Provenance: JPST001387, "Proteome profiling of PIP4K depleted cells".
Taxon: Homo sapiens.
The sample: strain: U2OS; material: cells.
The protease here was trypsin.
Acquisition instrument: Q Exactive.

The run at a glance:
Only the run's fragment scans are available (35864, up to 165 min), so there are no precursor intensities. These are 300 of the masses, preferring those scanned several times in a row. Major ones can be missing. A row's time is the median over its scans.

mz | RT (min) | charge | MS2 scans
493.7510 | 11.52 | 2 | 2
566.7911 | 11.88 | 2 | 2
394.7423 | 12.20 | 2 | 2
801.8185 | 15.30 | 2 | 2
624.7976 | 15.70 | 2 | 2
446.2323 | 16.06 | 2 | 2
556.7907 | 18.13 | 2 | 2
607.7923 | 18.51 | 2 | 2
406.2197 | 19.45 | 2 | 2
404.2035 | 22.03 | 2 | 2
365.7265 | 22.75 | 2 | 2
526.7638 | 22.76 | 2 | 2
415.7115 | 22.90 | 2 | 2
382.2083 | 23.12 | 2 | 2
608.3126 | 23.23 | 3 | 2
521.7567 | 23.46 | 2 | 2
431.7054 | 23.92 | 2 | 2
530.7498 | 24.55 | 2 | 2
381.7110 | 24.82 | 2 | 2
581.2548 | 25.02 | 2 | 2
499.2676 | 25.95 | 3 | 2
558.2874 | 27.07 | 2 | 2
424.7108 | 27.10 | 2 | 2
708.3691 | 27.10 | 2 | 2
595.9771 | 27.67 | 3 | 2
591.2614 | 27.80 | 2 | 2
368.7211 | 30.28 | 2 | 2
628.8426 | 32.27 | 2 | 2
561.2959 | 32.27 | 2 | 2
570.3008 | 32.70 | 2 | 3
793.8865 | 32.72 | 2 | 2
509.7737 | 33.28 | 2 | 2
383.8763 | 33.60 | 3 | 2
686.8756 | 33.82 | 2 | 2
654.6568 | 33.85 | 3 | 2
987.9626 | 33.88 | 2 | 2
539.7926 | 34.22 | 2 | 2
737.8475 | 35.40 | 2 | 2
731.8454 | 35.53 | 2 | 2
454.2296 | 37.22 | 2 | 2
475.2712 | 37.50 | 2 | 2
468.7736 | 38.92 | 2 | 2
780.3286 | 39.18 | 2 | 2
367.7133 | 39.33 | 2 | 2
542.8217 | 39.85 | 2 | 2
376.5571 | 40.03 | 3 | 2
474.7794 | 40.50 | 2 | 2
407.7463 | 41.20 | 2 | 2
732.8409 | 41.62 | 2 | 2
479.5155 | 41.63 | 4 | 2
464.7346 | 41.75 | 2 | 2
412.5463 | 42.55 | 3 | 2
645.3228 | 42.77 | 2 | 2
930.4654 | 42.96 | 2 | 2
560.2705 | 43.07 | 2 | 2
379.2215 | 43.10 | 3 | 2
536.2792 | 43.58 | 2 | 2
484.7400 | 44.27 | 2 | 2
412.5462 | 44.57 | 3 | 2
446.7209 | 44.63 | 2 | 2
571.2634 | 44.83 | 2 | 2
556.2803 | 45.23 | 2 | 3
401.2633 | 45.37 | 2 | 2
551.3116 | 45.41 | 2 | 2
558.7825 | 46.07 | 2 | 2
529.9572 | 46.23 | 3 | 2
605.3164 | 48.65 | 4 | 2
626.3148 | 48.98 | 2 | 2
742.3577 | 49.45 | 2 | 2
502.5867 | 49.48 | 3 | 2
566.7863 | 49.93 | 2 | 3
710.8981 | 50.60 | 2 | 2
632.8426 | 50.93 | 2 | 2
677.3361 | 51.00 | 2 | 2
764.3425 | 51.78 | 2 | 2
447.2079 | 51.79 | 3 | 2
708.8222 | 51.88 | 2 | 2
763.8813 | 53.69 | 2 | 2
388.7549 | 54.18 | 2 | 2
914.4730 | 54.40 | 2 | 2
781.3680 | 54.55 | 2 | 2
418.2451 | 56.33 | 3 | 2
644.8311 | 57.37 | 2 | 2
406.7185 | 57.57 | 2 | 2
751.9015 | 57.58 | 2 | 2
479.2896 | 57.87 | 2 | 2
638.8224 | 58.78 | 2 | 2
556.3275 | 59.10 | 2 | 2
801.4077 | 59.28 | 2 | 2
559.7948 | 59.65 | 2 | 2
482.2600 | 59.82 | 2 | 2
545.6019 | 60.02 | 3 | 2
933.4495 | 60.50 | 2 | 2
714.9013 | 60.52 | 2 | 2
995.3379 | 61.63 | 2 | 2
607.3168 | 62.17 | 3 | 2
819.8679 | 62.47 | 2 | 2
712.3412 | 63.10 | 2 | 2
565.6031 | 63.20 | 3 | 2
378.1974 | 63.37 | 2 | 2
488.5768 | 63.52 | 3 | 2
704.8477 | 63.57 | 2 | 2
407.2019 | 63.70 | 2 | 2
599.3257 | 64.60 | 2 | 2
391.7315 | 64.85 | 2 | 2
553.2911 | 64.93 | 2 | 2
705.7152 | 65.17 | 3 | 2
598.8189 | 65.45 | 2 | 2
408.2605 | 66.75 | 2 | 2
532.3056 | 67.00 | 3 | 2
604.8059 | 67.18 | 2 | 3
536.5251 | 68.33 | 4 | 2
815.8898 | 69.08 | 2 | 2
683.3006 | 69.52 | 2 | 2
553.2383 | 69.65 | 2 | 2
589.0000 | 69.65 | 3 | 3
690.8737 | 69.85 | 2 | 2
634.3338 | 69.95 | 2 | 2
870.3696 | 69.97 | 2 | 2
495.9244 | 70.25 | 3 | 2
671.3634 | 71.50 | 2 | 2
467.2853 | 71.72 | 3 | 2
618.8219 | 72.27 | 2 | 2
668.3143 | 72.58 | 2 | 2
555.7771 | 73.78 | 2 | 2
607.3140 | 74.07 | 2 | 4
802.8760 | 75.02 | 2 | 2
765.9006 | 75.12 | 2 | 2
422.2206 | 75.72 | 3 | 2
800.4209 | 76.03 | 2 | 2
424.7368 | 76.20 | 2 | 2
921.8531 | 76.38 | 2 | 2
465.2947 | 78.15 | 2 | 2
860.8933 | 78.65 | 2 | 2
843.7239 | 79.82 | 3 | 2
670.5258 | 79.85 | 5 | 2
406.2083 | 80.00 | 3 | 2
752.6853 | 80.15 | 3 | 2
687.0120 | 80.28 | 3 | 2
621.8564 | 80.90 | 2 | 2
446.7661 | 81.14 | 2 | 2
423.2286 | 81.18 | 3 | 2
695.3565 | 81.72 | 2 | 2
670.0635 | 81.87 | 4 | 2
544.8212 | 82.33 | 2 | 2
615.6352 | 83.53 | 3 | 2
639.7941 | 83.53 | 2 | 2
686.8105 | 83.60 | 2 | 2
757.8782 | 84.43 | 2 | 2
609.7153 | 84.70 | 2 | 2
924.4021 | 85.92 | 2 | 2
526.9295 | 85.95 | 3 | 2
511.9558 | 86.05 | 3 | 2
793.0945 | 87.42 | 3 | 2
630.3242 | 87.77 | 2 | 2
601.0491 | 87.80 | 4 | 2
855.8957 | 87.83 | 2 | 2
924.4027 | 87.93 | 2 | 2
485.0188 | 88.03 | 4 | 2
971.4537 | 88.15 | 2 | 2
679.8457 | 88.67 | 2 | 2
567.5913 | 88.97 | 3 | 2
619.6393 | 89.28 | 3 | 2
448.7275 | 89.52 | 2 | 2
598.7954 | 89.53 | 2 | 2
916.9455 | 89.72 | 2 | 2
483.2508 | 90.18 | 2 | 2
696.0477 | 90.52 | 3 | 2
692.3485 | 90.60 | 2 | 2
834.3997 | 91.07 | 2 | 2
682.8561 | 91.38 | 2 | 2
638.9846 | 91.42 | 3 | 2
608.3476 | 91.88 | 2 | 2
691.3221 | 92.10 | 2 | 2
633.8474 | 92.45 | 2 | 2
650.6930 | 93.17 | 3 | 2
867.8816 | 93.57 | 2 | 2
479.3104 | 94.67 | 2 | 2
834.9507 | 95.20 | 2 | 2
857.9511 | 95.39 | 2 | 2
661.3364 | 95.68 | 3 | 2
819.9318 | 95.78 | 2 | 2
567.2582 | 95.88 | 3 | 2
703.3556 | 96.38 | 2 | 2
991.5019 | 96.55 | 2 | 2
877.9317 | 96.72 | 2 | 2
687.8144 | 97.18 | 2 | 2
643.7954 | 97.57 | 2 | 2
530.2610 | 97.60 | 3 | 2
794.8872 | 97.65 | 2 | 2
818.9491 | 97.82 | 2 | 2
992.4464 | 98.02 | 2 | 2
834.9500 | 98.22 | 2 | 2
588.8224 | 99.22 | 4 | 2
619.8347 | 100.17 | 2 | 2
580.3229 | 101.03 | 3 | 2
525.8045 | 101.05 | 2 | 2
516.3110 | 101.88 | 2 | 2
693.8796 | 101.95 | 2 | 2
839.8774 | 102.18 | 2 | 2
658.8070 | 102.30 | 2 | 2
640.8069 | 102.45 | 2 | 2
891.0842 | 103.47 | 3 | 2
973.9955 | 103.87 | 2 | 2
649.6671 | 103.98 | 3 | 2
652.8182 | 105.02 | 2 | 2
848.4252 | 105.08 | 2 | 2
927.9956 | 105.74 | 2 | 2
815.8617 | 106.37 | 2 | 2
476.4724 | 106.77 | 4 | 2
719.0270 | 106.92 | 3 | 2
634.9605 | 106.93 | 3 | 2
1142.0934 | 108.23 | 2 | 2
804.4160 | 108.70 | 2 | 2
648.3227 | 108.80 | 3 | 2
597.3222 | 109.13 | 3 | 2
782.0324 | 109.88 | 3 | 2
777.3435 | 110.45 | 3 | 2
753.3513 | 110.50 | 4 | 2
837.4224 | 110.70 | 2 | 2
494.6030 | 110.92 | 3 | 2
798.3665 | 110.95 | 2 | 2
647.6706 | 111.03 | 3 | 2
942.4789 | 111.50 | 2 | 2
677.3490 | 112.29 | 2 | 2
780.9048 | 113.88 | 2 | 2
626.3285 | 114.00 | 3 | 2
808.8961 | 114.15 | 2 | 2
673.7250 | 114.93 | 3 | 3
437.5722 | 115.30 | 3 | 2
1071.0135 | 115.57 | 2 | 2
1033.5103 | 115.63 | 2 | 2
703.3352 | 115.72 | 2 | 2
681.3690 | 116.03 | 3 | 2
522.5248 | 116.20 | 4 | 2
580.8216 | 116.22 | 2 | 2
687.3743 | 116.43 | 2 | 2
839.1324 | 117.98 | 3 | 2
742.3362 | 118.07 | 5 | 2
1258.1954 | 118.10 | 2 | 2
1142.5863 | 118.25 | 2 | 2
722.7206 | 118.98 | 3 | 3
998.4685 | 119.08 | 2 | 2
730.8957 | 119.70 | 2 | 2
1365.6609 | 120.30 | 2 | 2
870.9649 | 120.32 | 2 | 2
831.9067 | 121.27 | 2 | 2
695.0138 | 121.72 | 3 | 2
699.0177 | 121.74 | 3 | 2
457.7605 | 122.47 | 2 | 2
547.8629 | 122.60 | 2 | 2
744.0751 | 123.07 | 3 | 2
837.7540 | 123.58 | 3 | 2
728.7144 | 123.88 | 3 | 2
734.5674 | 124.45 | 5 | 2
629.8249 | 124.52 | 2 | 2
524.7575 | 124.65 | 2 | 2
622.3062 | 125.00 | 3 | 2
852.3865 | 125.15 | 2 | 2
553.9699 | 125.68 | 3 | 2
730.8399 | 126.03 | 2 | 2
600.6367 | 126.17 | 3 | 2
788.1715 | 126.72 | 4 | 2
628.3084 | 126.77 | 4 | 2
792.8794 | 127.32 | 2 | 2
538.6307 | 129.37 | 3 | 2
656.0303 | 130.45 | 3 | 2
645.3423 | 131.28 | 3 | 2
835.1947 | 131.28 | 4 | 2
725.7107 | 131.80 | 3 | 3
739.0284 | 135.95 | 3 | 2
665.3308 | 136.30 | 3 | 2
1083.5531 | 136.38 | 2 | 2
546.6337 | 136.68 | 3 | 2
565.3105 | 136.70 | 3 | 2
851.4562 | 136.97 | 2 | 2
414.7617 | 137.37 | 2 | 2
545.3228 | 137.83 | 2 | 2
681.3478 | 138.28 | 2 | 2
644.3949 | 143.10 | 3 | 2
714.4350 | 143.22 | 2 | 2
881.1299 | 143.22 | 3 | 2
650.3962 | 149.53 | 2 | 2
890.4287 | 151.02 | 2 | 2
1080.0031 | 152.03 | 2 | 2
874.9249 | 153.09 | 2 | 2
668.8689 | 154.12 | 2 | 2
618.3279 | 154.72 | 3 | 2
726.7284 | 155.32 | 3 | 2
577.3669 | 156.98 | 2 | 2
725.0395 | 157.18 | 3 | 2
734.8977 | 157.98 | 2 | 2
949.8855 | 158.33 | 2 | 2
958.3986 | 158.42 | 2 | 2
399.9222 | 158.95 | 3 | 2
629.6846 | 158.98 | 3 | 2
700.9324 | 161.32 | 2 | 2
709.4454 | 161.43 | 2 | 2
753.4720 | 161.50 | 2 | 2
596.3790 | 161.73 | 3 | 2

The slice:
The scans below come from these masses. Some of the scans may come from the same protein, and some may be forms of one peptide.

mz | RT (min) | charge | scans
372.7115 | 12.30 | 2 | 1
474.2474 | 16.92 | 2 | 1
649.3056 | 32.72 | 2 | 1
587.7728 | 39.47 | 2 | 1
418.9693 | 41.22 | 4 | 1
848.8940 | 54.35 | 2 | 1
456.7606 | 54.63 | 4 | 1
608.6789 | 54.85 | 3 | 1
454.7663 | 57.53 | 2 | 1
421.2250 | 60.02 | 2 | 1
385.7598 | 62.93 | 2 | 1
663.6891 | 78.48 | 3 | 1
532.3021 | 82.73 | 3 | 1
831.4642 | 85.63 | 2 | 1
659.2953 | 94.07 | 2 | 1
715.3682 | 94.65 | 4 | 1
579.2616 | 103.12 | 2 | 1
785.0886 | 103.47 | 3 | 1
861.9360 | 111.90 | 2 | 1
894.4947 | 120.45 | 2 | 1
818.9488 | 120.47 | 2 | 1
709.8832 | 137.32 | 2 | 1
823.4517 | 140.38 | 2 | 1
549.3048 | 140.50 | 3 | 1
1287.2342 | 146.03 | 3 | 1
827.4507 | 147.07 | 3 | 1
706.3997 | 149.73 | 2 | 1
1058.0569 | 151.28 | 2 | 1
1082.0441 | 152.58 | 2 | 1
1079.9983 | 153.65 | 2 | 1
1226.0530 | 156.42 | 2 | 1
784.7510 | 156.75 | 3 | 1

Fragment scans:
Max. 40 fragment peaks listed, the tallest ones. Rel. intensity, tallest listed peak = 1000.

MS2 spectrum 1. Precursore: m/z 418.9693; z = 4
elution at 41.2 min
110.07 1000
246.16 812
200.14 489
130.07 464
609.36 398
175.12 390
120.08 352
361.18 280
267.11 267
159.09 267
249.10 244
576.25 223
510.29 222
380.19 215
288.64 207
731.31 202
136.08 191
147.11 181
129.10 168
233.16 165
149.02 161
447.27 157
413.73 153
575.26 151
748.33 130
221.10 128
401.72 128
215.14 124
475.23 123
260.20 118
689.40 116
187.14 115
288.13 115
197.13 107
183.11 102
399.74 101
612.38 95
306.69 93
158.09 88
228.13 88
First choice: LEHPVLHVSWNDAR
P(correct): 99%
Protein: Inactive C-alpha-formylglycine-generating enzyme 2 (SUMF2, Q8NBJ7)
Labelled peaks:
175.12  y1
246.16  y2
361.18  y3
475.23  y4
748.33  y6
380.19  b3
689.40  b6
413.73  b7++
158.09  y1-NH3
731.31  y6-NH3
215.14  a2
197.13  internal PV
249.10  internal EH-H2O
267.11  internal EH
447.27  internal HPVL
110.07  imm(H)
159.09  imm(W)

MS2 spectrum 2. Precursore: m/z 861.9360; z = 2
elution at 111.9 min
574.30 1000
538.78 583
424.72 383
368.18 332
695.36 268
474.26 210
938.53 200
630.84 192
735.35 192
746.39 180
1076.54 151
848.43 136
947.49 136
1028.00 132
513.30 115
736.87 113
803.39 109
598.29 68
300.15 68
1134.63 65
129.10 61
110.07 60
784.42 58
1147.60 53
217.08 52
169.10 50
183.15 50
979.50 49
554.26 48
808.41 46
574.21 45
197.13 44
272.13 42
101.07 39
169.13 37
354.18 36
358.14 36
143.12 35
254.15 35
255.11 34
First choice: DRPSAAHIVEALETDV
P(correct): 99%
Protein: Lymphokine-activated killer T-cell-originated protein kinase (PBK, Q96KB5)
Labelled peaks:
272.13  b2
598.29  b6
735.35  b7
848.43  b8
424.72  b8++
947.49  b9
474.26  b9++
1076.54  b10
538.78  b10++
1147.60  b11
574.30  b11++
630.84  b12++
695.36  b13++
803.39  b15++
255.11  b2-NH3
736.87  b14-H2O++
217.08  internal TD
300.15  internal VEA
110.07  imm(H)

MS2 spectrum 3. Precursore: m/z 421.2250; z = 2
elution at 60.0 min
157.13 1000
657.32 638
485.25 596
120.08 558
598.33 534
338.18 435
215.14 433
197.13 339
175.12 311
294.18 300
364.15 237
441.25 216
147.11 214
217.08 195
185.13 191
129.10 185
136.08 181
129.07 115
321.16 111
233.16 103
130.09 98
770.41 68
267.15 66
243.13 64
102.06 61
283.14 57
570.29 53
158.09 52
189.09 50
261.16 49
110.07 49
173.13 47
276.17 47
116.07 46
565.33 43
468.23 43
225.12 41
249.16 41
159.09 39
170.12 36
First choice: ALSEFFK
P(correct): 99%
Protein: Isoform 8 of Filamin-B (FLNB, O75369-8)
Labelled peaks:
147.11  y1
294.18  y2
441.25  y3
570.29  y4
657.32  y5
770.41  y6
185.13  b2
129.10  y1-H2O
130.09  y1-NH3
276.17  y2-H2O
157.13  a2
189.09  internal SE-CO
217.08  internal SE
364.15  internal SEF
102.06  imm(E)
120.08  imm(F)

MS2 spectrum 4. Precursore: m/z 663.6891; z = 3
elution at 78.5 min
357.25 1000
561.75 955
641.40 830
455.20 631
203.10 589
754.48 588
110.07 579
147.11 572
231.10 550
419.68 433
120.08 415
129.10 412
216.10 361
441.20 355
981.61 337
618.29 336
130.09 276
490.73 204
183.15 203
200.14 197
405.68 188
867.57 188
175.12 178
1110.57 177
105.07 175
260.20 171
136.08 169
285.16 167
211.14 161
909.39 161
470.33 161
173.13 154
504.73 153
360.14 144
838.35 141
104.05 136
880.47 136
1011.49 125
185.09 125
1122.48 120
First choice: TEEFHGHAVNLLGNLPLK
P(correct): 99%
Protein: Chaperone Ric-8A (RIC8A, Q9NPQ8)
Labelled peaks:
147.11  y1
260.20  y2
357.25  y3
470.33  y4
641.40  y6
754.48  y7
867.57  y8
981.61  y9
231.10  b2
360.14  b3
838.35  b7
419.68  b7++
909.39  b8
455.20  b8++
504.73  b9++
561.75  b10++
618.29  b11++
129.10  y1-H2O
130.09  y1-NH3
203.10  a2
183.15  internal LP-CO
211.14  internal LP
285.16  internal AVN
110.07  imm(H)
120.08  imm(F)

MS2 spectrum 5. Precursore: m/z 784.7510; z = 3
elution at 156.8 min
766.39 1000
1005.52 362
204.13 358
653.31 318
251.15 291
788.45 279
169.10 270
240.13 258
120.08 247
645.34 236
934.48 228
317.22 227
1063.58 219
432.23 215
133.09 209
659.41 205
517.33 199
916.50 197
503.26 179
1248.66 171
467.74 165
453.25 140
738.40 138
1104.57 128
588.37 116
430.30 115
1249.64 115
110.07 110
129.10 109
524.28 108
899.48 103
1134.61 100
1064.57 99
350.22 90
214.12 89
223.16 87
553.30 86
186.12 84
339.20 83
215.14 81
First choice: HLVMGDIPAAVNAFQEAASLLGK
P(correct): 99%
Protein: Nuclear autoantigenic sperm protein (NASP, P49321)
Labelled peaks:
204.13  y2
317.22  y3
430.30  y4
517.33  y5
588.37  y6
659.41  y7
788.45  y8
916.50  y9
1063.58  y10
1134.61  y11
1248.66  y12
251.15  b2
350.22  b3
653.31  b6
766.39  b7
432.23  b8++
934.48  b9
467.74  b9++
1005.52  b10
503.26  b10++
645.34  b13++
129.10  y1-H2O
186.12  y2-H2O
899.48  y9-NH3
223.16  a2
738.40  a7
169.10  internal PA
214.12  internal VN
240.13  internal PAA
339.20  internal PAAV
453.25  internal PAAVN
524.28  internal PAAVNA
110.07  imm(H)
120.08  imm(F)

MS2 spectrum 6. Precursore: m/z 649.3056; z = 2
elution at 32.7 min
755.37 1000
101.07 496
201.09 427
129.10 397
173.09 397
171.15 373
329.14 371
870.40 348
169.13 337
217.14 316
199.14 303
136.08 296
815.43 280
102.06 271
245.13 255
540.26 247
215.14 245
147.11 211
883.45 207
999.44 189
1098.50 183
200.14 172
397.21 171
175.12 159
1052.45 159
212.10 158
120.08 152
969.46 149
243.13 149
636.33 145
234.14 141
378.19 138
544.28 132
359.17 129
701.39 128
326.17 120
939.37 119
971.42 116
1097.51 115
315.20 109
First choice: AEQVDPNFYSK
P(correct): 99%
Protein: Regulator of microtubule dynamics protein 1 (RMDN1, Q96DB5)
Labelled peaks:
147.11  y1
234.14  y2
397.21  y3
544.28  y4
755.37  y6
378.19  y6++
870.40  y7
969.46  y8
201.09  b2
329.14  b3
129.10  y1-H2O
540.26  y9-H2O++
173.09  a2
212.10  internal PN
359.17  internal PNF
101.07  imm(Q)
102.06  imm(E)
120.08  imm(F)
136.08  imm(Y)

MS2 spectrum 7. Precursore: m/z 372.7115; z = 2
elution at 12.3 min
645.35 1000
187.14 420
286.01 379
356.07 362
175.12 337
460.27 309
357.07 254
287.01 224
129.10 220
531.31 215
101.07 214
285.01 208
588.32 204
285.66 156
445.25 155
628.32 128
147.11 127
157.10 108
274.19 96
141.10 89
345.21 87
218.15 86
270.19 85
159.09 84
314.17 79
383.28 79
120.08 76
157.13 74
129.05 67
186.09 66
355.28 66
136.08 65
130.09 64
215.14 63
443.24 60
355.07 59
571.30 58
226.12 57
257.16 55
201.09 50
First choice: VGRMGPK
P(correct): 90%
Protein: Collectin-10 (COLEC10, Q9Y6Z7)
Labelled peaks:
147.11  y1
588.32  y5
645.35  y6
157.10  b2
130.09  y1-NH3
571.30  y5-NH3
628.32  y6-NH3
129.10  a2

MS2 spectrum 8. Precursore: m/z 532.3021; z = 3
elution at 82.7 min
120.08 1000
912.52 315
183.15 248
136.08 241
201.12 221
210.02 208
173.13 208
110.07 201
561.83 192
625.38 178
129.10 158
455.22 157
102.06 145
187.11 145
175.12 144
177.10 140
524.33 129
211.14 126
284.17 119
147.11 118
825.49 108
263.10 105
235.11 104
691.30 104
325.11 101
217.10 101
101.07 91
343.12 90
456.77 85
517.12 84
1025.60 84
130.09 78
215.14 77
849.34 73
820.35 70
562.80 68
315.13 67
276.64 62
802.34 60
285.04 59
First choice: QSGSLPLSSLTHVLR
P(correct): 99%
Protein: Origin recognition complex subunit 2 (ORC2, Q13416)
Labelled peaks:
175.12  y1
524.33  y4
625.38  y5
825.49  y7
912.52  y8
456.77  y8++
1025.60  y9
561.83  y10++
343.12  b4-NH3
455.22  b5-H2O
101.07  a1
110.07  imm(H)

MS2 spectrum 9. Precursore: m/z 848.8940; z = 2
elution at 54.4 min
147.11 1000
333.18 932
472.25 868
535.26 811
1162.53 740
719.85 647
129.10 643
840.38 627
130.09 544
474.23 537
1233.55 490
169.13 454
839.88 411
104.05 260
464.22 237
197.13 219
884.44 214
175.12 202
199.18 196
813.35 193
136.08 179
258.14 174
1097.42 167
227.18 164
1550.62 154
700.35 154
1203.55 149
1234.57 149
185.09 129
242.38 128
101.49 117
First choice: EELREQVYDAMGEK
P(correct): 90%
Protein: Nuclear autoantigenic sperm protein (NASP, P49321)
Labelled peaks:
147.11  y1
333.18  y3
464.22  y4
535.26  y5
813.35  y7
719.85  y12++
884.44  b7
1162.53  b9
1233.55  b10
129.10  y1-H2O
130.09  y1-NH3
258.14  y2-H2O
839.88  parent-H2O++
840.38  parent-NH3++
104.05  imm(M)
136.08  imm(Y)

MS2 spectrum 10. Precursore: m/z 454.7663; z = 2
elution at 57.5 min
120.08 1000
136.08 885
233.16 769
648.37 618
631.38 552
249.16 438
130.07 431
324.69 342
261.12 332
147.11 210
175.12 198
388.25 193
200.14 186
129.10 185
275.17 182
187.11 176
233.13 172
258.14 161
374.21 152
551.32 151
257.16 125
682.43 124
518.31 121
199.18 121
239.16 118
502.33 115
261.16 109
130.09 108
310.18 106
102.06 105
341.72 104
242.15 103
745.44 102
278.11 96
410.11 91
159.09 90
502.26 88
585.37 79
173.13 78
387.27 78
First choice: LFPYIQK
P(correct): 99%
Protein: HEAT repeat-containing protein 1 (HEATR1, Q9H583)
Labelled peaks:
147.11  y1
275.17  y2
388.25  y3
551.32  y4
648.37  y5
324.69  y5++
261.16  b2
129.10  y1-H2O
130.09  y1-NH3
257.16  y2-H2O
258.14  y2-NH3
233.16  a2
233.13  internal PY-CO
242.15  internal IQ
261.12  internal PY
374.21  internal PYI
502.26  internal PYIQ
120.08  imm(F)
136.08  imm(Y)

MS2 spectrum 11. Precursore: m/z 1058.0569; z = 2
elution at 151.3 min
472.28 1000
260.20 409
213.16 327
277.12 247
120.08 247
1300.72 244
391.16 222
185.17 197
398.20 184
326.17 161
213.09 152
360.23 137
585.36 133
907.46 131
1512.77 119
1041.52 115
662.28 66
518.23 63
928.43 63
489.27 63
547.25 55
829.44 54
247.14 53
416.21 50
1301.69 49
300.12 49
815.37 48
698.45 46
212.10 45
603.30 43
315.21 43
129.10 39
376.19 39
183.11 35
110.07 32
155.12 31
First choice: IVFENPDPSDGFVLIPDLK
P(correct): 99%
Protein: m7GpppX diphosphatase (DCPS, Q96C86)
Labelled peaks:
260.20  y2
472.28  y4
585.36  y5
698.45  y6
1300.72  y12
213.16  b2
360.23  b3
489.27  b4
129.10  y1-H2O
185.17  a2
212.10  internal NP
213.09  internal PD
247.14  internal VF
277.12  internal FE
326.17  internal IPD
376.19  internal VFE
391.16  internal FEN
120.08  imm(F)

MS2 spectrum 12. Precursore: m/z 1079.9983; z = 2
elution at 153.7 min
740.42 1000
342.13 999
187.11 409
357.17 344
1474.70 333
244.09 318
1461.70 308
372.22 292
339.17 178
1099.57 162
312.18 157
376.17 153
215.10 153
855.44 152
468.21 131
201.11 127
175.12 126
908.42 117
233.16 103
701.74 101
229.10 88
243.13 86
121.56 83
First choice: DVEPEDPMFLMDPFAIHR
P(correct): 90%
Protein: Myeloid leukemia factor 2 (MLF2, Q15773)
Labelled peaks:
175.12  y1
312.18  y2
740.42  y6
855.44  y7
1099.57  y9
908.42  y15++
215.10  b2
187.11  a2
342.13  internal PED
376.17  internal PMF

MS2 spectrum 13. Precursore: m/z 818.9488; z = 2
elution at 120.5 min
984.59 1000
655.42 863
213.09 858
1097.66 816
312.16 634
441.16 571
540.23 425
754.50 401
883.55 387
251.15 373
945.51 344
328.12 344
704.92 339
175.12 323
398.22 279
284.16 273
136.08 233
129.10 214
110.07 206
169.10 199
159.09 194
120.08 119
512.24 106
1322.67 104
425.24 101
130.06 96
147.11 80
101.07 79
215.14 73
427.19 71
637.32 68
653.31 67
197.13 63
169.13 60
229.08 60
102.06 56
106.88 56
First choice: [+42.0106]-ADPDVLTEVPAALKR
P(correct): 99%
Protein: General transcription factor IIE subunit 1 (GTF2E1, P29083)
Labelled peaks:
175.12  y1
655.42  y6
754.50  y7
883.55  y8
984.59  y9
1097.66  y10
704.92  y13++
229.08  b2
441.16  b4
540.23  b5
653.31  b6
512.24  a5
169.10  internal PA
169.13  internal VP-CO
197.13  internal VP
213.09  internal DP
215.14  internal LT
312.16  internal PDV
328.12  internal DPD
427.19  internal DPDV
102.06  imm(E)

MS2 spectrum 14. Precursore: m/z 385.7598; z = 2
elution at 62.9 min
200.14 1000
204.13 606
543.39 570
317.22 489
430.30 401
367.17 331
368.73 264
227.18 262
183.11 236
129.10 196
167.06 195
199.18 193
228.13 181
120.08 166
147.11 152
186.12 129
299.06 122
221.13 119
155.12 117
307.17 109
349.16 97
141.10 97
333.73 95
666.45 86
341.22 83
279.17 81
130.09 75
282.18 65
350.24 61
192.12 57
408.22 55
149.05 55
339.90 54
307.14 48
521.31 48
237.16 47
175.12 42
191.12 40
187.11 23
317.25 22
First choice: NLLLLGK
P(correct): 85%
Runners-up: NLLILGK (prob. 10%)
The I/L forms fit the peaks equally well.
Protein: Regulator of microtubule dynamics protein 1 (RMDN1, Q96DB5) (or a close relative)
Labelled peaks under the best match:
147.11  y1
204.13  y2
317.22  y3
430.30  y4
543.39  y5
228.13  b2
341.22  b3
129.10  y1-H2O
130.09  y1-NH3
186.12  y2-H2O
187.11  y2-NH3
200.14  a2
199.18  internal LL-CO
227.18  internal LL

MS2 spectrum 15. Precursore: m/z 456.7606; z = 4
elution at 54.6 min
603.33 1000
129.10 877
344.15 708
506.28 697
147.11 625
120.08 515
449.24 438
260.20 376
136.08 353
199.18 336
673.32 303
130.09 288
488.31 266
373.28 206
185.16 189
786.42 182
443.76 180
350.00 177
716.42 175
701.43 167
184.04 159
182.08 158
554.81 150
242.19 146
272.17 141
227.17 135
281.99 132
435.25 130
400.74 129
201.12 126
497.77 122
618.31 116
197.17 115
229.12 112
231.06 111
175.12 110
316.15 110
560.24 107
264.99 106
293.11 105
First choice: KLLSSDRNPPIDDLIK
P(correct): 99%
Protein: Importin subunit alpha-4 (KPNA3, O00505) (or a close relative)
Labelled peaks:
147.11  y1
260.20  y2
373.28  y3
488.31  y4
603.33  y5
716.42  y6
242.19  b2
400.74  b7++
506.28  b9++
554.81  b10++
129.10  y1-H2O
130.09  y1-NH3
449.24  b8-NH3++
497.77  b9-NH3++
199.18  internal LL-CO
201.12  internal LS
227.17  internal LL
229.12  internal ID
231.06  internal DD
344.15  internal IDD

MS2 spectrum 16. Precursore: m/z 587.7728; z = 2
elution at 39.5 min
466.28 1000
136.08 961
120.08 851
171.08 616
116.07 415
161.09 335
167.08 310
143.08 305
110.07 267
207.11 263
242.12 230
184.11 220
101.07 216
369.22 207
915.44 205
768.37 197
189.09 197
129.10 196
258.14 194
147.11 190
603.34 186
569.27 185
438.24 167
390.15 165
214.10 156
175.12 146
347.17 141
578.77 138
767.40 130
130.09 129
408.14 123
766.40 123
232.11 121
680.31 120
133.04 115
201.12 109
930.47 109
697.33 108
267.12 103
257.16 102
First choice: QMFAQMYQK
P(correct): 99%
Protein: Annexin A7 (ANXA7, P20073)
Labelled peaks:
147.11  y1
438.24  y3
569.27  y4
697.33  y5
768.37  y6
915.44  y7
129.10  y1-H2O
130.09  y1-NH3
257.16  y2-H2O
258.14  y2-NH3
680.31  y5-NH3
390.15  b3-NH3
101.07  a1
232.11  a2
578.77  parent-H2O++
347.17  internal FAQ
120.08  imm(F)
136.08  imm(Y)
Likely co-fragmented peptide: STAYEDYYYHPPPR, 3+, precursor 586.93. Ions: y1 175.12, b2 189.09, y3 369.22, y4 466.28, y5 603.34, y6 766.40

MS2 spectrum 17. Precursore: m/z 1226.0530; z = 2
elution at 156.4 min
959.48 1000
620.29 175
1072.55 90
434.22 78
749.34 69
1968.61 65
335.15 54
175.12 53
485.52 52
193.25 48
First choice: EGPPAHKLEM[+15.9949]PRQPDC[+57.0215]QEC[+57.0215]R
P(correct): 60%
Protein: DNA excision repair protein ERCC-6-like 2 (ERCC6L2, Q5T890), if the peptide is right
Labelled peaks:
175.12  y1
335.15  y2
959.48  b9

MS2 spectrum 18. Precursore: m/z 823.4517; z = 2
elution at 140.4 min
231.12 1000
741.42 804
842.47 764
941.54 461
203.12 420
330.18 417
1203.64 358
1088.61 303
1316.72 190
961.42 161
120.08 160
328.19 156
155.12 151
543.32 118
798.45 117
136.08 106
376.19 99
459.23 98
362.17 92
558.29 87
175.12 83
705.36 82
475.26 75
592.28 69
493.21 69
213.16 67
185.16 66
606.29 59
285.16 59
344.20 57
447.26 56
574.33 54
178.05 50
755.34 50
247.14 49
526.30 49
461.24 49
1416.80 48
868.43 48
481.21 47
First choice: VMVLDFVTPTPLGTR
P(correct): 99%
Protein: Thioredoxin reductase 1, cytoplasmic (TXNRD1, Q16881)
Labelled peaks:
175.12  y1
543.32  y5
741.42  y7
842.47  y8
941.54  y9
1088.61  y10
1203.64  y11
1316.72  y12
231.12  b2
330.18  b3
558.29  b5
705.36  b6
526.30  y5-NH3
203.12  a2
185.16  internal VL-CO
213.16  internal VL
247.14  internal FV
328.19  internal VLD
344.20  internal MVL
362.17  internal DFV
376.19  internal LDF
459.23  internal MVLD
475.26  internal VLDF
120.08  imm(F)

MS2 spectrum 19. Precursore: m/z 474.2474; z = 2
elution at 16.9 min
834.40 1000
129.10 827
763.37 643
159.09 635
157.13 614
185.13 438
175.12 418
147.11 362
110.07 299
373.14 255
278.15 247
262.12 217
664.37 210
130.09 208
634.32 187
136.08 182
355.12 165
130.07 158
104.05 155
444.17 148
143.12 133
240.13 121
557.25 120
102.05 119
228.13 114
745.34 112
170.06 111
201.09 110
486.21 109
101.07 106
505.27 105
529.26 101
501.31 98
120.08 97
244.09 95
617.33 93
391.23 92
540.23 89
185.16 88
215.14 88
First choice: IAEENIMK
P(correct): 99%
Protein: Protein FAM50A (FAM50A, Q14320)
Labelled peaks:
147.11  y1
278.15  y2
391.23  y3
634.32  y5
763.37  y6
834.40  y7
185.13  b2
557.25  b5
129.10  y1-H2O
130.09  y1-NH3
540.23  b5-NH3
157.13  a2
201.09  internal AE
228.13  internal NI
244.09  internal EN
355.12  internal EEN-H2O
373.14  internal EEN
444.17  internal AEEN
102.05  imm(E)
104.05  imm(M)

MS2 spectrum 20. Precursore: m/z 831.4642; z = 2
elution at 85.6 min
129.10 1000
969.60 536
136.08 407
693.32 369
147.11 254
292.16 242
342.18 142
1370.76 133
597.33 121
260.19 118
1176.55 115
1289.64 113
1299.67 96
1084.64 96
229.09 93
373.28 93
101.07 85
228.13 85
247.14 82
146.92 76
First choice: YKASQDPFPAAIILK
P(correct): 99%
Protein: Lymphokine-activated killer T-cell-originated protein kinase (PBK, Q96KB5)
Labelled peaks:
147.11  y1
260.19  y2
373.28  y3
969.60  y9
1084.64  y10
1370.76  y13
292.16  b2
693.32  b6
1176.55  b11
1289.64  b12
129.10  y1-H2O
342.18  internal PFP
101.07  imm(Q)
136.08  imm(Y)

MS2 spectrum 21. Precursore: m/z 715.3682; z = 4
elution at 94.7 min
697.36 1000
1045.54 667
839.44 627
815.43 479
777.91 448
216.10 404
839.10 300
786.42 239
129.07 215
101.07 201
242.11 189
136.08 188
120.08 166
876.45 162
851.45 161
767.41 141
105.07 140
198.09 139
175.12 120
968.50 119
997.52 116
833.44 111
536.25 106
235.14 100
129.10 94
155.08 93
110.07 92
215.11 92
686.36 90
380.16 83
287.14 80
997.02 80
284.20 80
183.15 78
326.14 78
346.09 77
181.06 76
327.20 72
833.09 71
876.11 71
First choice: GASQASGPLPGPHFPLPGR[+14.0157]GEVWGPGYR
P(correct): 25%
Runners-up: GASQASGPLPGPHFPLPGRGE[+14.0157]VWGPGYR (prob. 5%)
Same sequence; the site is what is uncertain.
Protein: Thyroid receptor-interacting protein 6 (TRIP6, Q15654), if the peptide is right
Labelled peaks under the best match:
175.12  y1
777.91  y14++
851.45  y15++
968.50  y17++
997.02  y18++
1045.54  y19++
697.36  y19+++
767.41  y21+++
786.42  y22+++
815.43  y23+++
839.10  y24+++
129.07  b2
216.10  b3
198.09  b3-H2O
326.14  b4-H2O
101.07  a2
155.08  internal GP
242.11  internal SGP
287.14  internal ASQ
110.07  imm(H)
120.08  imm(F)
136.08  imm(Y)
839.44  y24+++ isotope
997.52  y18++ isotope

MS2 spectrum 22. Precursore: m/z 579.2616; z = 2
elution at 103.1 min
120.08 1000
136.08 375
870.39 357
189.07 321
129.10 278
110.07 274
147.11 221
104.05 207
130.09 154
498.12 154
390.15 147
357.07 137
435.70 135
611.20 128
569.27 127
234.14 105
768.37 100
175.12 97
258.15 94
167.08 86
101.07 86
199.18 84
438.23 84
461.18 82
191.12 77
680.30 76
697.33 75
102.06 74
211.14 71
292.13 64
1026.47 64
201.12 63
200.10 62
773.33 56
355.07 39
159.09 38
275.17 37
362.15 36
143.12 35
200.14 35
Against scan 16, the neutral mass is about 17.02 Da lighter. Shared peaks include scan 16's y1, y3, y4, y5 and y6.
First choice: [-17.0265]-QMFAQMYQK
P(correct): 99%
Protein: Annexin A7 (ANXA7, P20073)
Labelled peaks:
147.11  y1
275.17  y2
438.23  y3
569.27  y4
697.33  y5
768.37  y6
390.15  b3
461.18  b4
129.10  y1-H2O
130.09  y1-NH3
258.15  y2-NH3
680.30  y5-NH3
362.15  a3
200.10  internal AQ
292.13  internal YQ
101.07  imm(Q)
104.05  imm(M)
120.08  imm(F)
136.08  imm(Y)

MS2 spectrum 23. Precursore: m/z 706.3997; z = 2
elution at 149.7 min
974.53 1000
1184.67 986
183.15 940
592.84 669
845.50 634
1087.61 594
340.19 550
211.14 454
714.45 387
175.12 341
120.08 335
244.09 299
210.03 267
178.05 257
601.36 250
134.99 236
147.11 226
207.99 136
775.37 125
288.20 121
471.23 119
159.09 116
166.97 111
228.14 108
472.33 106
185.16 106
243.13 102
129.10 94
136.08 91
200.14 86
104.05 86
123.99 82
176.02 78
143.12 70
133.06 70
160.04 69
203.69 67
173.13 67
First choice: GAVPLEMLEIALR
P(correct): 99%
Protein: Dual specificity protein kinase TTK (TTK, P33981)
Labelled peaks:
175.12  y1
288.20  y2
472.33  y4
601.36  y5
714.45  y6
845.50  y7
974.53  y8
1087.61  y9
1184.67  y10
592.84  y10++
228.14  b3
200.14  a3
183.15  internal PL-CO
211.14  internal PL
243.13  internal LE
340.19  internal PLE
471.23  internal PLEM
104.05  imm(M)

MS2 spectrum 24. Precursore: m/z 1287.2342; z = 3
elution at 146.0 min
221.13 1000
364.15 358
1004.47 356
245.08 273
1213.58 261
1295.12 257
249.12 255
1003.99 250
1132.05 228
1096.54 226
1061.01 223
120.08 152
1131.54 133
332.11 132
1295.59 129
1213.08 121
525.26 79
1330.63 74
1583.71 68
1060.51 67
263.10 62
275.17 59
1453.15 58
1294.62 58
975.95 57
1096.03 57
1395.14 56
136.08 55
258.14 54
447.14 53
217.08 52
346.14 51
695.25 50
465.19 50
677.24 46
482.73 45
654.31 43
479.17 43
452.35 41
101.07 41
First choice: TFDESDFDDEAYYAALGTRPPINMEELDESYQK
P(correct): 90%
Protein: Lymphokine-activated killer T-cell-originated protein kinase (PBK, Q96KB5)
Labelled peaks:
275.17  y2
525.26  y4
654.31  y5
1003.99  y17++
1060.51  y18++
1096.03  y19++
1131.54  y20++
1213.08  y21++
1294.62  y22++
249.12  b2
364.15  b3
695.25  b6
258.14  y2-NH3
346.14  b3-H2O
677.24  b6-H2O
221.13  a2
217.08  internal ES
245.08  internal DE
263.10  internal FD
332.11  internal DES
447.14  internal DESD
479.17  internal FDES
101.07  imm(Q)
120.08  imm(F)
136.08  imm(Y)
1213.58  y21++ isotope

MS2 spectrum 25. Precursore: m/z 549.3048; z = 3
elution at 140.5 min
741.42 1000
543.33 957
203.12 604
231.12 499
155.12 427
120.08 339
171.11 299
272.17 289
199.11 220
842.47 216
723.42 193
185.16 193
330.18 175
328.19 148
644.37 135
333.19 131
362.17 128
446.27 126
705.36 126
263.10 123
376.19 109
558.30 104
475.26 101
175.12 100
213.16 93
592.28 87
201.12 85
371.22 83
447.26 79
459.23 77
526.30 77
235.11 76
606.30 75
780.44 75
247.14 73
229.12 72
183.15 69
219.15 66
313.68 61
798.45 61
Same neutral mass as scan 18, at another charge and at about the same time. Shared peaks include scan 18's b2, b3, b5, b6, y1, y5, y7 and y8.
First choice: VMVLDFVTPTPLGTR
P(correct): 99%
Protein: Thioredoxin reductase 1, cytoplasmic (TXNRD1, Q16881)
Labelled peaks:
175.12  y1
333.19  y3
446.27  y4
543.33  y5
272.17  y5++
644.37  y6
741.42  y7
371.22  y7++
842.47  y8
231.12  b2
330.18  b3
558.30  b5
705.36  b6
526.30  y5-NH3
313.68  y6-H2O++
723.42  y7-H2O
203.12  a2
171.11  internal LG
185.16  internal VL-CO
199.11  internal TP
201.12  internal VT
213.16  internal VL
219.15  internal FV-CO
229.12  internal LD
235.11  internal DF-CO
247.14  internal FV
263.10  internal DF
328.19  internal VLD
362.17  internal DFV
376.19  internal LDF
459.23  internal MVLD
475.26  internal VLDF
120.08  imm(F)

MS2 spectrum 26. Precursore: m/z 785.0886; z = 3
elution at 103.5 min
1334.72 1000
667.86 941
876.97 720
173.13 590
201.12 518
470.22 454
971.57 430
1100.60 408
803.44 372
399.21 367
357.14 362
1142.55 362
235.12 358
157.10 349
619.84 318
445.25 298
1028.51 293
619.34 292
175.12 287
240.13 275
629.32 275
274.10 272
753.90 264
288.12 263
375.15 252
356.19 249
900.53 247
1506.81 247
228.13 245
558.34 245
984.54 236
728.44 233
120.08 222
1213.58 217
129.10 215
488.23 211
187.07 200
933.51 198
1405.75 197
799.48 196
First choice: ISGETIFVTAPHEATAGIIGVNR
P(correct): 99%
Protein: Clathrin heavy chain 1 (CLTC, Q00610)
Labelled peaks:
175.12  y1
445.25  y4
558.34  y5
728.44  y7
799.48  y8
900.53  y9
971.57  y10
1100.60  y11
619.34  y12++
1334.72  y13
667.86  y13++
1405.75  y14
1506.81  y15
753.90  y15++
803.44  y16++
876.97  y17++
933.51  y18++
201.12  b2
488.23  b5
240.13  b3-H2O
470.22  b5-H2O
173.13  a2
129.10  internal GV-CO
157.10  internal GV
187.07  internal GE
235.12  internal PH
274.10  internal SGE
288.12  internal GET
375.15  internal SGET
120.08  imm(F)
619.84  y12++ isotope

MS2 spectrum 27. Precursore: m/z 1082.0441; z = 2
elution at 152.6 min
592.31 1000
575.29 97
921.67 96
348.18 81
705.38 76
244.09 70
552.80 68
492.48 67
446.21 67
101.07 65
First choice: TSQDFLFSQLQYLPFSNK
P(correct): 60%
Protein: Nuclear pore complex protein Nup205 (NUP205, Q92621), if the peptide is right
Labelled peaks:
348.18  y3
592.31  y5
705.38  y6
575.29  y5-NH3
244.09  internal QD
446.21  internal PFSN
101.07  imm(Q)

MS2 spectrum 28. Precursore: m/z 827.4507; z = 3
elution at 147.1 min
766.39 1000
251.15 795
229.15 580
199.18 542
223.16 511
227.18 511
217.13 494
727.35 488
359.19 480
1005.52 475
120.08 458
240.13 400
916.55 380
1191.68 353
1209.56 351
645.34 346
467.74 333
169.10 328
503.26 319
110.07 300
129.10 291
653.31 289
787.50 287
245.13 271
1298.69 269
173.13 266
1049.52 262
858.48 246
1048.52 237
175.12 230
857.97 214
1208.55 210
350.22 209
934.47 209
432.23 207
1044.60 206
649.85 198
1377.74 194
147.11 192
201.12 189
Relative to scan 5, this peptide measures about 128.10 Da heavier. Recurring here: that scan's b6, b7, b8++, b9, b9++, b10, b10++ and b13++. Shifted by that mass: scan 5's y7 to 787.50 (y8 here), y8 to 916.55 (y9 here), y9 to 1044.60 (y10 here), y10 to 1191.68 (y11 here).
First choice: HLVMGDIPAAVNAFQEAASLLGKK
P(correct): 99%
Protein: Nuclear autoantigenic sperm protein (NASP, P49321)
Labelled peaks:
147.11  y1
787.50  y8
916.55  y9
1044.60  y10
1191.68  y11
857.97  y17++
251.15  b2
350.22  b3
653.31  b6
766.39  b7
432.23  b8++
934.47  b9
467.74  b9++
1005.52  b10
503.26  b10++
645.34  b13++
129.10  y1-H2O
223.16  a2
169.10  internal PA
173.13  internal SL-CO
199.18  internal LL-CO
201.12  internal SL
227.18  internal LL
240.13  internal PAA
110.07  imm(H)
120.08  imm(F)
858.48  y17++ isotope

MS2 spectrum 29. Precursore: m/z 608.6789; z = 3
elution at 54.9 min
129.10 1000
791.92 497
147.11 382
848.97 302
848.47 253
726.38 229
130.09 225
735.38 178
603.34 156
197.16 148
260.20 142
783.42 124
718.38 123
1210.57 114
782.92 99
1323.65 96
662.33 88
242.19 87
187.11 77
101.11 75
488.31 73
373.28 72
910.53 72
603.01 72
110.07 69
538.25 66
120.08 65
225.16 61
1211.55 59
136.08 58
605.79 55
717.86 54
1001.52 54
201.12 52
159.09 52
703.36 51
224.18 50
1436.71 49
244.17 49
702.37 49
Same neutral mass as scan 15, in a different charge state and at about the same time. Recurring here: scan 15's b2, y1, y2, y3, y4 and y5.
First choice: KLLSSDRNPPIDDLIK
P(correct): 99%
Protein: Importin subunit alpha-4 (KPNA3, O00505) (or a close relative)
Labelled peaks:
147.11  y1
260.20  y2
373.28  y3
488.31  y4
603.34  y5
910.53  y8
735.38  y13++
791.92  y14++
848.47  y15++
242.19  b2
726.38  b13++
782.92  b14++
129.10  y1-H2O
130.09  y1-NH3
783.42  y14-NH3++
224.18  b2-H2O
225.16  b2-NH3
717.86  b13-NH3++
101.11  a1
603.01  parent-NH3+++
201.12  internal LS
538.25  internal PPIDD
848.97  y15++ isotope

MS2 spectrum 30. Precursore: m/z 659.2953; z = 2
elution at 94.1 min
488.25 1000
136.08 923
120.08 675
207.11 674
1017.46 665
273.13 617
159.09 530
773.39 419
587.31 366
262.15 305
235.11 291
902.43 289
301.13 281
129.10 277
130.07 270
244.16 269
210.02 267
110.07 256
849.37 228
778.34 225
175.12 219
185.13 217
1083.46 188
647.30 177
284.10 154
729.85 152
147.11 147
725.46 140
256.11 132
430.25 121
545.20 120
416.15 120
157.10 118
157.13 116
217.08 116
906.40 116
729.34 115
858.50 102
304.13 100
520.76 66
First choice: NWDEWVPESR
P(correct): 99%
Protein: Isoform 2 of Mortality factor 4-like protein 1 (MORF4L1, Q9UBU8-2)
Labelled peaks:
175.12  y1
262.15  y2
488.25  y4
587.31  y5
773.39  y6
902.43  y7
1017.46  y8
301.13  b2
416.15  b3
545.20  b4
284.10  b2-NH3
273.13  a2
217.08  internal ES
159.09  imm(W)

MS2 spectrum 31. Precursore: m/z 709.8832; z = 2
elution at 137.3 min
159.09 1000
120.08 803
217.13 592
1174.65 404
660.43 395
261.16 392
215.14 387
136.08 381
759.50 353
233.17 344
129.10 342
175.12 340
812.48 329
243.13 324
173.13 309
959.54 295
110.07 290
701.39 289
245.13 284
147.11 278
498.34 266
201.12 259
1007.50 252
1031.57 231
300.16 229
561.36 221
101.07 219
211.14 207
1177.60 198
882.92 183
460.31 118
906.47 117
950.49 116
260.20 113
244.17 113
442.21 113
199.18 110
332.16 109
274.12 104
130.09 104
First choice: PFSQFWQPLLR
P(correct): 99%
Protein: Ribosomal biogenesis protein LAS1L (LAS1L, Q9Y4W2)
Labelled peaks:
175.12  y1
498.34  y4
812.48  y6
245.13  b2
332.16  b3
442.21  b4-H2O
217.13  a2
101.07  imm(Q)
120.08  imm(F)
159.09  imm(W)

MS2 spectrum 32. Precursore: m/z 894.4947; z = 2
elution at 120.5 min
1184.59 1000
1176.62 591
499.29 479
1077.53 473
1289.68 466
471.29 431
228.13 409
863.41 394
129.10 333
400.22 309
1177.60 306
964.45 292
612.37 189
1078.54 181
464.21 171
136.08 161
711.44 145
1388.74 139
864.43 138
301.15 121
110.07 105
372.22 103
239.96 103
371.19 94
First choice: KGDVVIVLTGWRPGSGF
P(correct): 99%
Protein: Pyruvate kinase PKM (PKM, P14618)
Labelled peaks:
464.21  y5
863.41  y8
964.45  y9
1077.53  y10
1176.62  y11
1289.68  y12
1388.74  y13
301.15  b3
400.22  b4
499.29  b5
612.37  b6
711.44  b7
372.22  a4
471.29  a5
371.19  internal GDVV

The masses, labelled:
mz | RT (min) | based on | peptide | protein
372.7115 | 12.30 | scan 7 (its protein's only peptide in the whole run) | VGRMGPK | COLEC10 (rests on one peptide)
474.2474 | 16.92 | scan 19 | IAEENIMK | FAM50A
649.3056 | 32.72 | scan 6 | AEQVDPNFYSK | RMDN1
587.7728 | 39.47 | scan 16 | QMFAQMYQK | ANXA7
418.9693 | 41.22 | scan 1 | LEHPVLHVSWNDAR | SUMF2
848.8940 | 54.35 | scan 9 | EELREQVYDAMGEK | NASP
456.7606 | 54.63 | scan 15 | KLLSSDRNPPIDDLIK | KPNA3 (or a close relative)
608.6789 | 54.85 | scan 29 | KLLSSDRNPPIDDLIK | KPNA3 (or a close relative)
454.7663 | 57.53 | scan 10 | LFPYIQK | HEATR1
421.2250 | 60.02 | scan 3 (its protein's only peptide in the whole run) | ALSEFFK | FLNB (rests on one peptide)
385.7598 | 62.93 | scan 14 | NLLLLGK | RMDN1 (or a close relative)
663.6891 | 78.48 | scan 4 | TEEFHGHAVNLLGNLPLK | RIC8A
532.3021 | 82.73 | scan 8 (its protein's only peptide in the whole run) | QSGSLPLSSLTHVLR | ORC2 (rests on one peptide)
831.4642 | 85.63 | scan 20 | YKASQDPFPAAIILK | PBK
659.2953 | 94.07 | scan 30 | NWDEWVPESR | MORF4L1
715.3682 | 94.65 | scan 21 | GASQASGPLPGPHFPLPGR[+14.0157]GEVWGPGYR (only a guess) | TRIP6, if the peptide is right
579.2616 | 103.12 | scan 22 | [-17.0265]-QMFAQMYQK | ANXA7
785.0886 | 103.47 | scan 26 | ISGETIFVTAPHEATAGIIGVNR | CLTC
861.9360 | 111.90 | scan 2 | DRPSAAHIVEALETDV | PBK
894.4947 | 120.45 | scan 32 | KGDVVIVLTGWRPGSGF | PKM
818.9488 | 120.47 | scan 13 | [+42.0106]-ADPDVLTEVPAALKR | GTF2E1
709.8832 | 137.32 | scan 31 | PFSQFWQPLLR | LAS1L
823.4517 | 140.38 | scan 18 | VMVLDFVTPTPLGTR | TXNRD1
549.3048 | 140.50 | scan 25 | VMVLDFVTPTPLGTR | TXNRD1
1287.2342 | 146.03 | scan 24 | TFDESDFDDEAYYAALGTRPPINMEELDESYQK | PBK
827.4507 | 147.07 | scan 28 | HLVMGDIPAAVNAFQEAASLLGKK | NASP
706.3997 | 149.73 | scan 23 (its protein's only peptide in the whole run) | GAVPLEMLEIALR | TTK (rests on one peptide)
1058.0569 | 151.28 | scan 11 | IVFENPDPSDGFVLIPDLK | DCPS
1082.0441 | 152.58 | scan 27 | TSQDFLFSQLQYLPFSNK (uncertain) | NUP205, if the peptide is right
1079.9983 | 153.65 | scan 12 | DVEPEDPMFLMDPFAIHR | MLF2
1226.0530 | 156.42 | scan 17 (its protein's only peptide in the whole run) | EGPPAHKLEM[+15.9949]PRQPDC[+57.0215]QEC[+57.0215]R (uncertain) | ERCC6L2, if the peptide is right (rests on one peptide)
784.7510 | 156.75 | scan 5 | HLVMGDIPAAVNAFQEAASLLGK | NASP

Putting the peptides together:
- Scans 2, 20 and 24: 3 peptides of Lymphokine-activated killer T-cell-originated protein kinase (PBK, Q96KB5). These scans cover residues 131-145, 260-292 and 307-322 of its 322 residues.
- Scans 5, 9 and 28: 3 peptides of Nuclear autoantigenic sperm protein (NASP, P49321). These scans cover residues 53-76 and 141-154 of its 788 residues.
- Scans 6 and 14: 2 peptides of Regulator of microtubule dynamics protein 1 (RMDN1, Q96DB5). These scans cover residues 251-268 of its 314 residues. 1 of the peptides could also come from a close relative.